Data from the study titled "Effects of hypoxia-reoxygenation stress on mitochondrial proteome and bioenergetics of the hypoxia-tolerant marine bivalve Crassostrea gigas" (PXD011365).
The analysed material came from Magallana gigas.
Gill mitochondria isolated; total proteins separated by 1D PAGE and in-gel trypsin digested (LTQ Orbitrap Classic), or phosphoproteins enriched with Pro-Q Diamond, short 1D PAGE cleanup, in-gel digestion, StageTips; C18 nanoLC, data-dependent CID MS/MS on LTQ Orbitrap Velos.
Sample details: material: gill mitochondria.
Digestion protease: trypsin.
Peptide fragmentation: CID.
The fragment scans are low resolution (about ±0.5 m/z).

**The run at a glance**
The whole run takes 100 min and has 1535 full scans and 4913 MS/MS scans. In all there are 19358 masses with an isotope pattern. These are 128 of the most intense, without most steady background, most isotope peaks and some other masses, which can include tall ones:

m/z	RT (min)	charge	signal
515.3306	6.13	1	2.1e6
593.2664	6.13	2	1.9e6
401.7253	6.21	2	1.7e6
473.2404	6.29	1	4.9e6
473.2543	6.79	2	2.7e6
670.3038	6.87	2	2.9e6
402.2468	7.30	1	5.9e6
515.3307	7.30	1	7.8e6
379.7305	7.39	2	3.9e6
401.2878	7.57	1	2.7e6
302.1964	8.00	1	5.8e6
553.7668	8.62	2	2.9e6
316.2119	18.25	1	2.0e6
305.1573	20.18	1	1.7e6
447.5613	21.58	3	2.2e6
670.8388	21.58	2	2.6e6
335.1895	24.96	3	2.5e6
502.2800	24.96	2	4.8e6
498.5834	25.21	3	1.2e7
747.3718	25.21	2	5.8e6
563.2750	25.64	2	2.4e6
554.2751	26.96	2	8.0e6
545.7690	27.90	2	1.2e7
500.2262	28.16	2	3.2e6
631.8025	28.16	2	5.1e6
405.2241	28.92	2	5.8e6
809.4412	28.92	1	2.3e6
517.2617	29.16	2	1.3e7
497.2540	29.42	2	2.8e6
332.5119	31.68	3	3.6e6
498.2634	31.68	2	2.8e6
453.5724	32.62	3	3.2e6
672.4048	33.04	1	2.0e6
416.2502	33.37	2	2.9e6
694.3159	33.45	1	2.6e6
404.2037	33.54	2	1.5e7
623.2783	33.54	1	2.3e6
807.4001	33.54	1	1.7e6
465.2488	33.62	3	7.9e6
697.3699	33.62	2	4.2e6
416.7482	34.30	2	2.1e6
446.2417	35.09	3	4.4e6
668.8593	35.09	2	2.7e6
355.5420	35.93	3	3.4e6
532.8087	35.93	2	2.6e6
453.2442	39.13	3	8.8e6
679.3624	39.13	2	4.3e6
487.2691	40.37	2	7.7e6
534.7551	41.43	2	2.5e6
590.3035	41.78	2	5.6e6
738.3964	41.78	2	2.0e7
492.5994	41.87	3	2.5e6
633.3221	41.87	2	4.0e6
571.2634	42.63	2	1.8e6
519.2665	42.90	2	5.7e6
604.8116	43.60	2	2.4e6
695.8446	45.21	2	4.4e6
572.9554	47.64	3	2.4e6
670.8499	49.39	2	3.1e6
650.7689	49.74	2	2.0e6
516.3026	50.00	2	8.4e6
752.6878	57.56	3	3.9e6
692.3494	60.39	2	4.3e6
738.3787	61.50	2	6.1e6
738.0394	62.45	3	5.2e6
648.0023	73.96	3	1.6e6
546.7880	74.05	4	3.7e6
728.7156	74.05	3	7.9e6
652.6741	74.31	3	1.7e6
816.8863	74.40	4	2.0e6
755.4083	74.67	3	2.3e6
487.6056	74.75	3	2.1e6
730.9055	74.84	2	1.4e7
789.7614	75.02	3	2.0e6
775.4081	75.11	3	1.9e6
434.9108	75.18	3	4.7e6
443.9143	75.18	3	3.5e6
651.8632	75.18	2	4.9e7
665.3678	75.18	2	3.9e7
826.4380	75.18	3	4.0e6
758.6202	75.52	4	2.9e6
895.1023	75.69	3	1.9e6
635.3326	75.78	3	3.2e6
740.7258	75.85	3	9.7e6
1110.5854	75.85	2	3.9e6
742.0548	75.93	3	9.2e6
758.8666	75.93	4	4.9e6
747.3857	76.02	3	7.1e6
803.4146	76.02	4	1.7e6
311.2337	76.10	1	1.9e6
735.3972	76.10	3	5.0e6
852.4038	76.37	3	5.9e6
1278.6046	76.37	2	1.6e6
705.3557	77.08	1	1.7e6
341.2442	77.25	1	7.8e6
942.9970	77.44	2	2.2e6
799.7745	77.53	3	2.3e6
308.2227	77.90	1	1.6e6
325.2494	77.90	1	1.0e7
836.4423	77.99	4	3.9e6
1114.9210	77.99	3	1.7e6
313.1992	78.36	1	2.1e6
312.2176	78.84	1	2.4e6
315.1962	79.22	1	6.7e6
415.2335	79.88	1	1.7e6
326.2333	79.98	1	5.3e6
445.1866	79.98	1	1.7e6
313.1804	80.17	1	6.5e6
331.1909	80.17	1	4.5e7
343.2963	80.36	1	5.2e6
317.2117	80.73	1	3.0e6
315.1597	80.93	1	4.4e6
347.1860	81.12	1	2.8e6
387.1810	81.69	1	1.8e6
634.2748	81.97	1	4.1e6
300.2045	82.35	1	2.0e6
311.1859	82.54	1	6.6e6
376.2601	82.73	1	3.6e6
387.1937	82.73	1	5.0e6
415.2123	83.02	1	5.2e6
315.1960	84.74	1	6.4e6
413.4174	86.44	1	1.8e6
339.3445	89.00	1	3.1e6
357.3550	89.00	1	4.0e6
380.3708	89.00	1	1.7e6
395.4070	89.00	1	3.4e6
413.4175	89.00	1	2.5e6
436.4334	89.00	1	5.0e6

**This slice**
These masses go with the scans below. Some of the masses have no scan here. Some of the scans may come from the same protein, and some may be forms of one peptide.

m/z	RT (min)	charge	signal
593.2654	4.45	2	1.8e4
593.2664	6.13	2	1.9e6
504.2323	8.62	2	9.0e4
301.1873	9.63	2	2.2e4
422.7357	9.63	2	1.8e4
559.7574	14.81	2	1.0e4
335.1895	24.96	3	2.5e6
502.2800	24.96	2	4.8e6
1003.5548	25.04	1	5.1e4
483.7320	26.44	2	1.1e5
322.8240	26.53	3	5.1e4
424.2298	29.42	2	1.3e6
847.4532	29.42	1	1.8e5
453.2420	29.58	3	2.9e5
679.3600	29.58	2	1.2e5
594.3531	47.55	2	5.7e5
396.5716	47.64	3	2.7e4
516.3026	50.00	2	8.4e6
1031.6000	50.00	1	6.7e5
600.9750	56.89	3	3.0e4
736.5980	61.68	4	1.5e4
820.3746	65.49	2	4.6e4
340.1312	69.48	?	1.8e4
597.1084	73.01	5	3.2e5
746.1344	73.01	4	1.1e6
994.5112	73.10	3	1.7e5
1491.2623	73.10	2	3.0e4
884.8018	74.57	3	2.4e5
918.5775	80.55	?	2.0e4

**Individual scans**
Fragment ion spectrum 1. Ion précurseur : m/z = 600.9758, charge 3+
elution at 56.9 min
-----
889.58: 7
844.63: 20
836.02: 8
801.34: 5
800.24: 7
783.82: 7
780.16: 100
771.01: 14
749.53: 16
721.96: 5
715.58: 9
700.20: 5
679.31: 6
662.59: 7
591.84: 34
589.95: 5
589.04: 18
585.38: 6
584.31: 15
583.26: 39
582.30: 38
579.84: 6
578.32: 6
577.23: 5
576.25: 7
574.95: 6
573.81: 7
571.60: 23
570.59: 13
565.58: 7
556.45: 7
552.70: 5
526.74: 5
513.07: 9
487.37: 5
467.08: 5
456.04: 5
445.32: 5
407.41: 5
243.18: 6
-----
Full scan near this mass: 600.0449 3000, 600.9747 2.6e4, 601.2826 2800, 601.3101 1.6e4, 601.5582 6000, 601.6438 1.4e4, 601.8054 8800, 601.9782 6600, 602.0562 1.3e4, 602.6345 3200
Best candidate: IEEMEKEYSGVVFIK 99%
Protein: Thioredoxin (CGI_10003765, K1PYI6, Magallana gigas)
Fragment ions: 243.18 (b2) | 407.41 (y3) | 445.32 (b7++) | 570.59 (b9++) | 662.59 (y6) | 715.58 (y12++) | 749.53 (y7) | 771.01 (y13-H2O++) | 780.16 (y13++) | 844.63 (y14++) | 889.58 (b7)

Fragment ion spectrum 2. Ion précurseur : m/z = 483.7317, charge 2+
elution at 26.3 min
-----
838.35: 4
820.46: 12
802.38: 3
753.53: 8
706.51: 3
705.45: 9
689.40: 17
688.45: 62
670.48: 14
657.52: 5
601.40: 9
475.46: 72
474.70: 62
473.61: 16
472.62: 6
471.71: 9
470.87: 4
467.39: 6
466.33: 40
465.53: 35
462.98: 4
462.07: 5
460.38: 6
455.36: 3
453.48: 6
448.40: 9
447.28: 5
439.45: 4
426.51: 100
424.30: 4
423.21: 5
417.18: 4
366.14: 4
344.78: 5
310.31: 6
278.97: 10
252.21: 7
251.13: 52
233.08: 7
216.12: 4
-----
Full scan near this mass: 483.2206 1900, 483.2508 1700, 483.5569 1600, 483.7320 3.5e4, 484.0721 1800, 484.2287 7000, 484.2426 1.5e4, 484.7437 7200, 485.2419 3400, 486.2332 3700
Best candidate: DYSKYYK 90%
Protein: Keratin, type I cytoskeletal 10 (KRT10, P13645, Homo sapiens) (or a close relative), a common contaminant
Fragment ions: 251.13 (a2) | 310.31 (y2) | 344.78 (y5++) | 366.14 (b3) | 426.51 (y6++) | 455.36 (y3-H2O) | 474.70 (p-H2O++) | 601.40 (y4) | 670.48 (y5-H2O) | 688.45 (y5) | 689.40 (y5 iso1) | 802.38 (b6-H2O) | 820.46 (b6)

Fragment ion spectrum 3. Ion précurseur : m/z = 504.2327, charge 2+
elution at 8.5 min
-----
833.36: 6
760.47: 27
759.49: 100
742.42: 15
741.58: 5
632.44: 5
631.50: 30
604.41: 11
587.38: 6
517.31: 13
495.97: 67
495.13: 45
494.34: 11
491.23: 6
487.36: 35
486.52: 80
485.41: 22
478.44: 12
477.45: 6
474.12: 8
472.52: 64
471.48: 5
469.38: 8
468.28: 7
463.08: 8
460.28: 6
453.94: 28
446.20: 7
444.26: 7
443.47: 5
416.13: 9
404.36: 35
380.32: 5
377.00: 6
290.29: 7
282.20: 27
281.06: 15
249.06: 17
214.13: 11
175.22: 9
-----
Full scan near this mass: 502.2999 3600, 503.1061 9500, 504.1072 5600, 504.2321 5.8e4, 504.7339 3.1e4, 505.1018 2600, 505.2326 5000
Best candidate: unknown

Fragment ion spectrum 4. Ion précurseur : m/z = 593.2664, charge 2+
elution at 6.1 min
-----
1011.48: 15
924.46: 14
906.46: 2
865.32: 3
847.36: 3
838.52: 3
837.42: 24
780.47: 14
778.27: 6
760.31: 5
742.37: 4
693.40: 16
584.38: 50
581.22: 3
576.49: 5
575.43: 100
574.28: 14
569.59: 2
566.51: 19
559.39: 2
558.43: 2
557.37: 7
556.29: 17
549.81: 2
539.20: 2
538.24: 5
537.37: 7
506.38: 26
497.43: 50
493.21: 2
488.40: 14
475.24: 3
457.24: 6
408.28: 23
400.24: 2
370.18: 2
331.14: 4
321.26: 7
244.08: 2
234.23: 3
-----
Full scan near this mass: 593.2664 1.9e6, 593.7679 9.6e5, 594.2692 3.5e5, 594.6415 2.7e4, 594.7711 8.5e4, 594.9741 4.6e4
Best candidate: SSSSGSVGESSSK 99%
Protein: Keratin, type I cytoskeletal 10 (KRT10, P13645, Homo sapiens) (or a close relative), a common contaminant
Fragment ions: 244.08 (b3-H2O) | 321.26 (y3) | 331.14 (b4-H2O) | 408.28 (y4) | 475.24 (b6-H2O) | 493.21 (b6) | 497.43 (y11-H2O++) | 506.38 (y11++) | 537.37 (y5) | 574.28 (b7-H2O) | 584.38 (p-H2O++) | 693.40 (y7) | 760.31 (b9-H2O) | 778.27 (b9) | 780.47 (y8) | 837.42 (y9) | 838.52 (y9 iso1) | 847.36 (b10-H2O) | 865.32 (b10) | 906.46 (y10-H2O) | 924.46 (y10) | 1011.48 (y11)

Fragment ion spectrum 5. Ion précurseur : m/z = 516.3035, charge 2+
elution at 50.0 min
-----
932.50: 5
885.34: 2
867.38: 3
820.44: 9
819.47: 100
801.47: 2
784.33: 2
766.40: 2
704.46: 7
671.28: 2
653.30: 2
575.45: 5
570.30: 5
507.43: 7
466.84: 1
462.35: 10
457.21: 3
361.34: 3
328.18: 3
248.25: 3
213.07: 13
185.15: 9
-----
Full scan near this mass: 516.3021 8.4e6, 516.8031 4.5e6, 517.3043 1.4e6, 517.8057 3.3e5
Best candidate: VLDELTLTK 99%
Protein: Keratin, type I cytoskeletal 10 (KRT10, P13645, Homo sapiens) (or a close relative), a common contaminant
Fragment ions: 185.15 (a2) | 213.07 (b2) | 248.25 (y2) | 328.18 (b3) | 361.34 (y3) | 457.21 (b4) | 462.35 (y4) | 507.43 (p-H2O++) | 570.30 (b5) | 575.45 (y5) | 653.30 (b6-H2O) | 671.28 (b6) | 704.46 (y6) | 766.40 (b7-H2O) | 784.33 (b7) | 801.47 (y7-H2O) | 819.47 (y7) | 820.44 (y7 iso1) | 867.38 (b8-H2O) | 932.50 (y8)

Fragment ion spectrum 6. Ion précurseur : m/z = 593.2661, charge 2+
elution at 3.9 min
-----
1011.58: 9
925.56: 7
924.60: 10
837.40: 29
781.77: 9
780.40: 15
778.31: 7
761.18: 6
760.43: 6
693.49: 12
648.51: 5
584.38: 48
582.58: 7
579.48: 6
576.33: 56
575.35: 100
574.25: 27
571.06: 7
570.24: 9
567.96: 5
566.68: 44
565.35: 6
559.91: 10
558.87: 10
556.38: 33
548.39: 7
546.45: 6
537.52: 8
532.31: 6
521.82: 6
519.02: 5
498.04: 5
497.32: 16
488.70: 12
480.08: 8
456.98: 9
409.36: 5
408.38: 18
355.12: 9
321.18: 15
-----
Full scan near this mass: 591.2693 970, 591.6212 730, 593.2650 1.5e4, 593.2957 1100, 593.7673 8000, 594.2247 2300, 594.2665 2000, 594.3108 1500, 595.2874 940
The same precursor as scan 4, but 2 min earlier. Recurring here: scan 4's b9, y4, y5, y7, y8, y9, y10 and y11.
Best candidate: SSSSGSVGESSSK 99%
Protein: Keratin, type I cytoskeletal 10 (KRT10, P13645, Homo sapiens) (or a close relative), a common contaminant
Fragment ions: 321.18 (y3 or a4) | 408.38 (y4) | 409.36 (y4 iso1) | 497.32 (y11-H2O++) | 537.52 (y5) | 574.25 (b7-H2O) | 584.38 (p-H2O++) | 693.49 (y7) | 760.43 (b9-H2O) | 778.31 (b9) | 780.40 (y8) | 837.40 (y9) | 924.60 (y10) | 925.56 (y10 iso1) | 1011.58 (y11)

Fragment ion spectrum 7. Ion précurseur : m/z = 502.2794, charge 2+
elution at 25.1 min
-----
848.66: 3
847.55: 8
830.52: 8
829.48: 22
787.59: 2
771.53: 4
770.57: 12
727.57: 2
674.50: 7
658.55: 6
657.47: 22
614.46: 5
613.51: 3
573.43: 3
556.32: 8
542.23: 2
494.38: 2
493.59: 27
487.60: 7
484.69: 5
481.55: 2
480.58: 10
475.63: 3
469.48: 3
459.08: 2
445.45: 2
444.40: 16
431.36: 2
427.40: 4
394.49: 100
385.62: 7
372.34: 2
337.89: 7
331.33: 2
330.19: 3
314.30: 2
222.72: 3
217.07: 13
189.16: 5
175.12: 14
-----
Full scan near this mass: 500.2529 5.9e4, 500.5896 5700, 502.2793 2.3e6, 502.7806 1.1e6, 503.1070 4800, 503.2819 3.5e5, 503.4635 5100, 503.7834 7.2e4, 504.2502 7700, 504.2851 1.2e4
Best candidate: SEITELRR 95%
Protein: Keratin, type I cytoskeletal 10 (KRT10, P13645, Homo sapiens) (or a close relative), a common contaminant
Fragment ions: 175.12 (y1) | 189.16 (a2) | 217.07 (b2) | 314.30 (y2-NH3) | 330.19 (b3) | 337.89 (y5++) | 394.49 (y6++) | 427.40 (y3-NH3) | 431.36 (b4) | 444.40 (y3) | 445.45 (y3 iso1) | 493.59 (p-H2O++) | 542.23 (b5-H2O) | 556.32 (y4-NH3) | 573.43 (y4) | 657.47 (y5-NH3) | 658.55 (y5-NH3 iso1) | 674.50 (y5) | 770.57 (y6-NH3) | 771.53 (y6-NH3 iso1) | 787.59 (y6) | 829.48 (b7) | 830.52 (b7 iso1)

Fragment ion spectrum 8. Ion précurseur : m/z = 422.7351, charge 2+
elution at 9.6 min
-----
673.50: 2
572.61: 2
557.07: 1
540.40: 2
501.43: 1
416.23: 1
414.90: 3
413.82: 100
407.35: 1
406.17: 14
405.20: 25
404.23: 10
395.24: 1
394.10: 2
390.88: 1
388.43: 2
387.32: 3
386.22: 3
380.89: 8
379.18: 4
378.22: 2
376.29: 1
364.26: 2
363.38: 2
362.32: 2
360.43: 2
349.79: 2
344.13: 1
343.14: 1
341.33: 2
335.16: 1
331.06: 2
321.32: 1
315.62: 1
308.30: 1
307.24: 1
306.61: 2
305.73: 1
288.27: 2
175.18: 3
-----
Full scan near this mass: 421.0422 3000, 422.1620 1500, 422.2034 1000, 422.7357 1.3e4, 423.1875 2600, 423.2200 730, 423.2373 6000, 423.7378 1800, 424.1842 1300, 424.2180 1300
Best candidate: NGNTAVLR 30%
Protein: Uncharacterized protein (A0A8W8NA33, Magallana gigas), if the peptide is right
Fragment ions: 175.18 (y1) | 413.82 (p-H2O++) | 673.50 (y6)

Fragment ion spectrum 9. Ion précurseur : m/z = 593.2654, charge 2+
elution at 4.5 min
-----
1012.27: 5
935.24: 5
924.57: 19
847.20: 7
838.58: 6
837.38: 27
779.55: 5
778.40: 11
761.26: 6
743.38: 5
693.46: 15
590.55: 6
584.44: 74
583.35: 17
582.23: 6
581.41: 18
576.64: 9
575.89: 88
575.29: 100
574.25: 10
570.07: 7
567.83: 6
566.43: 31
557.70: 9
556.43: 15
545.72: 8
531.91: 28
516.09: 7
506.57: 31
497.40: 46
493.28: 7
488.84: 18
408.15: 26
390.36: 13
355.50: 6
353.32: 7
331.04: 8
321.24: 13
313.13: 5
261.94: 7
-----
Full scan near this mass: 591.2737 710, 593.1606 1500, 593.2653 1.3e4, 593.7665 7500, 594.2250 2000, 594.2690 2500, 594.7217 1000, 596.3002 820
Same precursor as scan 6. The peaks in common include scan 6's b9, y4, y7, y9 and y10.
Best candidate: SSSSGSVGESSSK 95%
Protein: Keratin, type I cytoskeletal 10 (KRT10, P13645, Homo sapiens) (or a close relative), a common contaminant
Fragment ions: 321.24 (y3) | 331.04 (b4-H2O) | 390.36 (y4-H2O) | 408.15 (y4) | 493.28 (b6) | 497.40 (y11-H2O++) | 506.57 (y11++) | 574.25 (b7-H2O) | 584.44 (p-H2O++) | 693.46 (y7) | 778.40 (b9) | 779.55 (b9 iso1) | 837.38 (y9) | 924.57 (y10)

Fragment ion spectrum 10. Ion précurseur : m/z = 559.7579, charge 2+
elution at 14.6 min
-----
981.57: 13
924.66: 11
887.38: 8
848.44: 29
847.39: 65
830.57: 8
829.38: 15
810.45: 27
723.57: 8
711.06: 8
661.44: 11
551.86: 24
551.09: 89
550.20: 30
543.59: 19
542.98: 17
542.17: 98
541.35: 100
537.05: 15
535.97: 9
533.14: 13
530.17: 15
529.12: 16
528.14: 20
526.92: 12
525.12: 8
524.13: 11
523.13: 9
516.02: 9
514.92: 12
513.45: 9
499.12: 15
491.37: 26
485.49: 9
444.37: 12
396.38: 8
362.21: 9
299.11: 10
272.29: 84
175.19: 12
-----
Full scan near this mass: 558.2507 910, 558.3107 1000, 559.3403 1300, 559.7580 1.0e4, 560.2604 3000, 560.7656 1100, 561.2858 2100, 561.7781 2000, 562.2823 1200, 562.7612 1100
Best candidate: HGNSHQGEPR 98%
Protein: Keratin, type I cytoskeletal 10 (KRT10, P13645, Homo sapiens) (or a close relative), a common contaminant
Fragment ions: 175.19 (y1) | 272.29 (y2) | 362.21 (y6++) | 396.38 (b4) | 491.37 (y9++) | 533.14 (b5) | 551.09 (p-H2O++) | 661.44 (b6) | 810.45 (y7) | 829.38 (b8-H2O) | 830.57 (b8-H2O iso1) | 847.39 (b8) | 848.44 (b8 iso1) | 981.57 (y9)

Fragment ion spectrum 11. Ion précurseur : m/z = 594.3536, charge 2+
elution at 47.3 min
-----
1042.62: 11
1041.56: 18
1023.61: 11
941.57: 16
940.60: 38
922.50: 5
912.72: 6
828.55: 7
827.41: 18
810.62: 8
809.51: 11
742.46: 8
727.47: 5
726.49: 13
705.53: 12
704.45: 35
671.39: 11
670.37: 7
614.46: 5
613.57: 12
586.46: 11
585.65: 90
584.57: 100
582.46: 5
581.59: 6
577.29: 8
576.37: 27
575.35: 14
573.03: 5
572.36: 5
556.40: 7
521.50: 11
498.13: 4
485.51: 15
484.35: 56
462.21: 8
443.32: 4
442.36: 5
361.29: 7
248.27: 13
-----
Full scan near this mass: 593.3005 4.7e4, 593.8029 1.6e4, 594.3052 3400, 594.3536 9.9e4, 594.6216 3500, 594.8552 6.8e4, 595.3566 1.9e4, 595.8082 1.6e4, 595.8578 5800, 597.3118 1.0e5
Compared with scan 5, this peptide measures about 156.10 Da heavier. The peaks in common include scan 5's y2, y3, y4, y5 and y6. Moved by the same mass: that scan's b3 to 484.35 (b4 here), b4 to 613.57 (b5 here), b5 to 726.49 (b6 here), b6 to 827.41 (b7 here), b7 to 940.60 (b8 here).
Best candidate: RVLDELTLTK 98%
Protein: Keratin, type I cytoskeletal 10 (KRT10, P13645, Homo sapiens) (or a close relative), a common contaminant
Fragment ions: 248.27 (y2) | 361.29 (y3) | 462.21 (y4) | 484.35 (b4) | 485.51 (b4 iso1) | 521.50 (b9++) | 575.35 (y5) | 613.57 (b5) | 614.46 (b5 iso1) | 704.45 (y6) | 705.53 (y6 iso1) | 726.49 (b6) | 727.47 (b6 iso1) | 809.51 (b7-H2O) | 827.41 (b7) | 828.55 (b7 iso1) | 912.72 (a8) | 922.50 (b8-H2O) | 940.60 (b8) | 941.57 (b8 iso1) | 1023.61 (b9-H2O) | 1041.56 (b9) | 1042.62 (b9 iso1)

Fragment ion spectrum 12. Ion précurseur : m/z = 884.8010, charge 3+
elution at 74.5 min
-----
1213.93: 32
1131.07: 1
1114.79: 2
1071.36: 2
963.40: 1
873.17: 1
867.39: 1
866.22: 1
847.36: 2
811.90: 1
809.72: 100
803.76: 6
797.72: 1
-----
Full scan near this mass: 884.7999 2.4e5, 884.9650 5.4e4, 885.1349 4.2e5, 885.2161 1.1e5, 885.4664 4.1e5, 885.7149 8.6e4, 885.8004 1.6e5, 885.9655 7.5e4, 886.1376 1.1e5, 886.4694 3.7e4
Best candidate: ILPTSSEFSDYEILENGDLLIKR 60%
Protein: Neural/ectodermal development factor IMP-L2 (CGI_10012826, K1PWM6, Magallana gigas), if the peptide is right
Fragment ions: 809.72 (y21+++) | 1213.93 (y21++)

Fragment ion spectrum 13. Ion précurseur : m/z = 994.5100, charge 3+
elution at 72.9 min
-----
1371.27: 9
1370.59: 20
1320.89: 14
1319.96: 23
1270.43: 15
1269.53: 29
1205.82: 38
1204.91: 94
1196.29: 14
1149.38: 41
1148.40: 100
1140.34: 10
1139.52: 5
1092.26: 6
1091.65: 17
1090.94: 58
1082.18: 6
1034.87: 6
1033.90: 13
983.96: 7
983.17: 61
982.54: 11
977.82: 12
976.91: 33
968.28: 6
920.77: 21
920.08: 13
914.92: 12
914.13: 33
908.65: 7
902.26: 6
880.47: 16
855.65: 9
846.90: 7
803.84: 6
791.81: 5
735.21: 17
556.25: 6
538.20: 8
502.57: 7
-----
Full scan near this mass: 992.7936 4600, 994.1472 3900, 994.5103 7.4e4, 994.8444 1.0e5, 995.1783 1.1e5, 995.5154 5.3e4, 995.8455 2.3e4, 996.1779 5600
Best candidate: ELTTEIDNNIEQISSYKSEITELRR 99%
Protein: Keratin, type I cytoskeletal 10 (KRT10, P13645, Homo sapiens) (or a close relative), a common contaminant
Fragment ions: 502.57 (y8++) | 735.21 (y12++) | 855.65 (y14++) | 880.47 (y22+++) | 914.13 (y23+++) | 920.08 (y15++) | 976.91 (y16++) | 1033.90 (y17++ or b18++) | 1090.94 (y18++) | 1148.40 (y19++) | 1196.29 (b21-H2O++ or y20-NH3++) | 1204.91 (y20++) | 1269.53 (b22++ or y21++) | 1319.96 (y22++) | 1370.59 (y23++)

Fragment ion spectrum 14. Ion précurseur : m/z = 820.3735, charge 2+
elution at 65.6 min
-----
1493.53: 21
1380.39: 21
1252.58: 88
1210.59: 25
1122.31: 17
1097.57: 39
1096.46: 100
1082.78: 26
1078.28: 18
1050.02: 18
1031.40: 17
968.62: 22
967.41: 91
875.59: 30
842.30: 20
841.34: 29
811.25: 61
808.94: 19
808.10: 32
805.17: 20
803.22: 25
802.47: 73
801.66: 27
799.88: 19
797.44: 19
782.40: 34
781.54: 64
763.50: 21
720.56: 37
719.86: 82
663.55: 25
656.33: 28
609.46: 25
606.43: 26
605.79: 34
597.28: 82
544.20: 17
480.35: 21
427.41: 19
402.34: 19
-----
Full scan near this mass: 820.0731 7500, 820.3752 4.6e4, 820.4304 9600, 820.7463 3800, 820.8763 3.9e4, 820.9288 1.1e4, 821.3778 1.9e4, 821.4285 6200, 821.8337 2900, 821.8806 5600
Best candidate: NSWGVEWGDEGYIK 99%
Protein: Cathepsin L (A0A8W8J287, Magallana gigas)
Fragment ions: 480.35 (y4) | 544.20 (b5) | 609.46 (y5) | 656.33 (b6-NH3) | 719.86 (y12++) | 763.50 (y13++ or y7-H2O) | 781.54 (y7) | 782.40 (y7 iso1) | 811.25 (p-H2O++) | 841.34 (b7-H2O) | 967.41 (y8) | 1031.40 (b9) | 1096.46 (y9) | 1097.57 (y9 iso1) | 1252.58 (y11) | 1380.39 (b12) | 1493.53 (b13)

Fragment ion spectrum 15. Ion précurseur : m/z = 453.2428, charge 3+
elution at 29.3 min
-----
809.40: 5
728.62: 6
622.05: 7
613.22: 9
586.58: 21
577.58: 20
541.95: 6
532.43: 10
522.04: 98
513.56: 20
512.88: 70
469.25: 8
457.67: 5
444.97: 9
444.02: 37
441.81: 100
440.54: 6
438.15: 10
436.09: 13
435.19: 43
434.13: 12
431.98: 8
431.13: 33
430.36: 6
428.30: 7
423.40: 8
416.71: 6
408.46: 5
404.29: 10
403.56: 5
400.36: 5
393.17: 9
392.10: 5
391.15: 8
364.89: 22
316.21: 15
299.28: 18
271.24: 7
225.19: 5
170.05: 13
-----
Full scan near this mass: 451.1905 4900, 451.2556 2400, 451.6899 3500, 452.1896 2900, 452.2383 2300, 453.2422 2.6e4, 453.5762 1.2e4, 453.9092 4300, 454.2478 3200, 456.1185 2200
Best candidate: WEEGKPVQGSLK 99%
Protein: ATP synthase subunit epsilon, mitochondrial (A0A8W8LH83, Magallana gigas)
Fragment ions: 316.21 (b2 or y6++) | 364.89 (y7++) | 404.29 (y4) | 457.67 (y9++) | 512.88 (y10-H2O++) | 522.04 (y10++) | 532.43 (y5) | 577.58 (y11-H2O++) | 586.58 (y11++) | 613.22 (b5-NH3) | 728.62 (y7) | 809.40 (b7-NH3)

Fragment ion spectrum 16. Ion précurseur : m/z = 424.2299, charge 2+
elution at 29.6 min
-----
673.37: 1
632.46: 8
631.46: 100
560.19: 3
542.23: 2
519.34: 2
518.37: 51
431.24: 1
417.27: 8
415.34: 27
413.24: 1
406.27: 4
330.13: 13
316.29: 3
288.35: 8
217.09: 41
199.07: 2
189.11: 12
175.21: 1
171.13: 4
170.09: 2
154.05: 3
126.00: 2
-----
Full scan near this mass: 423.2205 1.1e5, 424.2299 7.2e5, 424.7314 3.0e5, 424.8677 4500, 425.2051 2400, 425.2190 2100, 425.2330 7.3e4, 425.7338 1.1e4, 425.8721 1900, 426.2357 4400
Against scan 7, this peptide measures about 156.10 Da lighter. The peaks in common include that scan's b2, b3, b4 and y1. Moved by the same mass: that scan's b7 to 673.37 (b6 here), y3 to 288.35 (y2 here), y4 to 417.27 (y3 here), y5 to 518.37 (y4 here), y6 to 631.46 (y5 here).
Best candidate: SEITELR 90%
Protein: Keratin, type I cytoskeletal 10 (KRT10, P13645, Homo sapiens) (or a close relative), a common contaminant
Fragment ions: 175.21 (y1) | 189.11 (a2) | 199.07 (b2-H2O) | 217.09 (b2) | 288.35 (y2) | 316.29 (y5++) | 330.13 (b3) | 413.24 (b4-H2O) | 415.34 (p-H2O++) | 417.27 (y3) | 431.24 (b4) | 518.37 (y4) | 519.34 (y4 iso1) | 542.23 (b5-H2O) | 560.19 (b5) | 631.46 (y5) | 632.46 (y5 iso1) | 673.37 (b6)

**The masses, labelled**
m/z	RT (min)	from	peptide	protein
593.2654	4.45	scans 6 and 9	SSSSGSVGESSSK	KRT10 of Homo sapiens (or a close relative), a contaminant
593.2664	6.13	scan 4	SSSSGSVGESSSK	KRT10 of Homo sapiens (or a close relative), a contaminant
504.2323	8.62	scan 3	not assigned	-
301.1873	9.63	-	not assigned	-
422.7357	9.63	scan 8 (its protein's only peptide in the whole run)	NGNTAVLR (only a guess)	Uncharacterized protein (A0A8W8NA33), if the peptide is right (rests on one peptide)
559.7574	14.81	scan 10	HGNSHQGEPR	KRT10 of Homo sapiens (or a close relative), a contaminant
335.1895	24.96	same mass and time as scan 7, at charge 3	SEITELRR	KRT10 of Homo sapiens (or a close relative), a contaminant
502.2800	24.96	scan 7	SEITELRR	KRT10 of Homo sapiens (or a close relative), a contaminant
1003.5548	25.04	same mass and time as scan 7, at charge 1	SEITELRR	KRT10 of Homo sapiens (or a close relative), a contaminant
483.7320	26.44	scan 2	DYSKYYK	KRT10 of Homo sapiens (or a close relative), a contaminant
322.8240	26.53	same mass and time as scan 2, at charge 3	DYSKYYK	KRT10 of Homo sapiens (or a close relative), a contaminant
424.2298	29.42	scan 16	SEITELR	KRT10 of Homo sapiens (or a close relative), a contaminant
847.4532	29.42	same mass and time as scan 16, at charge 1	SEITELR	KRT10 of Homo sapiens (or a close relative), a contaminant
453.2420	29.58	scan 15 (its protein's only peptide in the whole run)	WEEGKPVQGSLK	ATP synthase subunit epsilon, mitochondrial (A0A8W8LH83) (rests on one peptide)
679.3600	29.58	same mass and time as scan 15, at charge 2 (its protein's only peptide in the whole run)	WEEGKPVQGSLK	ATP synthase subunit epsilon, mitochondrial (A0A8W8LH83) (rests on one peptide)
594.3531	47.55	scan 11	RVLDELTLTK	KRT10 of Homo sapiens (or a close relative), a contaminant
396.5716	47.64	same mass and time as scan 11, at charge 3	RVLDELTLTK	KRT10 of Homo sapiens (or a close relative), a contaminant
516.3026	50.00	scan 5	VLDELTLTK	KRT10 of Homo sapiens (or a close relative), a contaminant
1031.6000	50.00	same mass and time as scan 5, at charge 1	VLDELTLTK	KRT10 of Homo sapiens (or a close relative), a contaminant
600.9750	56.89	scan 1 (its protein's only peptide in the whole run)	IEEMEKEYSGVVFIK	Thioredoxin (K1PYI6) (rests on one peptide)
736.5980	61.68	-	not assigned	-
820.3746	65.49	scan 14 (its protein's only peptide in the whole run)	NSWGVEWGDEGYIK	Cathepsin L (A0A8W8J287) (rests on one peptide)
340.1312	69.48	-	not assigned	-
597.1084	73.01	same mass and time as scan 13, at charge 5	ELTTEIDNNIEQISSYKSEITELRR	KRT10 of Homo sapiens (or a close relative), a contaminant
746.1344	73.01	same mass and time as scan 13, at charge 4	ELTTEIDNNIEQISSYKSEITELRR	KRT10 of Homo sapiens (or a close relative), a contaminant
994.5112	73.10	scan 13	ELTTEIDNNIEQISSYKSEITELRR	KRT10 of Homo sapiens (or a close relative), a contaminant
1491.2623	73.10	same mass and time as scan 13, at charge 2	ELTTEIDNNIEQISSYKSEITELRR	KRT10 of Homo sapiens (or a close relative), a contaminant
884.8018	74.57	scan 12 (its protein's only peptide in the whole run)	ILPTSSEFSDYEILENGDLLIKR (uncertain)	Neural/ectodermal development factor IMP-L2 (K1PWM6), if the peptide is right (rests on one peptide)
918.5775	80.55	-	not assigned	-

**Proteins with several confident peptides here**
- Scans 2, 4, 5, 6, 7, 9, 10, 11, 13 and 16: 8 peptides of Keratin, type I cytoskeletal 10 (KRT10, P13645, Homo sapiens), a common contaminant. These scans cover residues 185-201, 257-266, 346-370 and 568-580 of its 584 residues.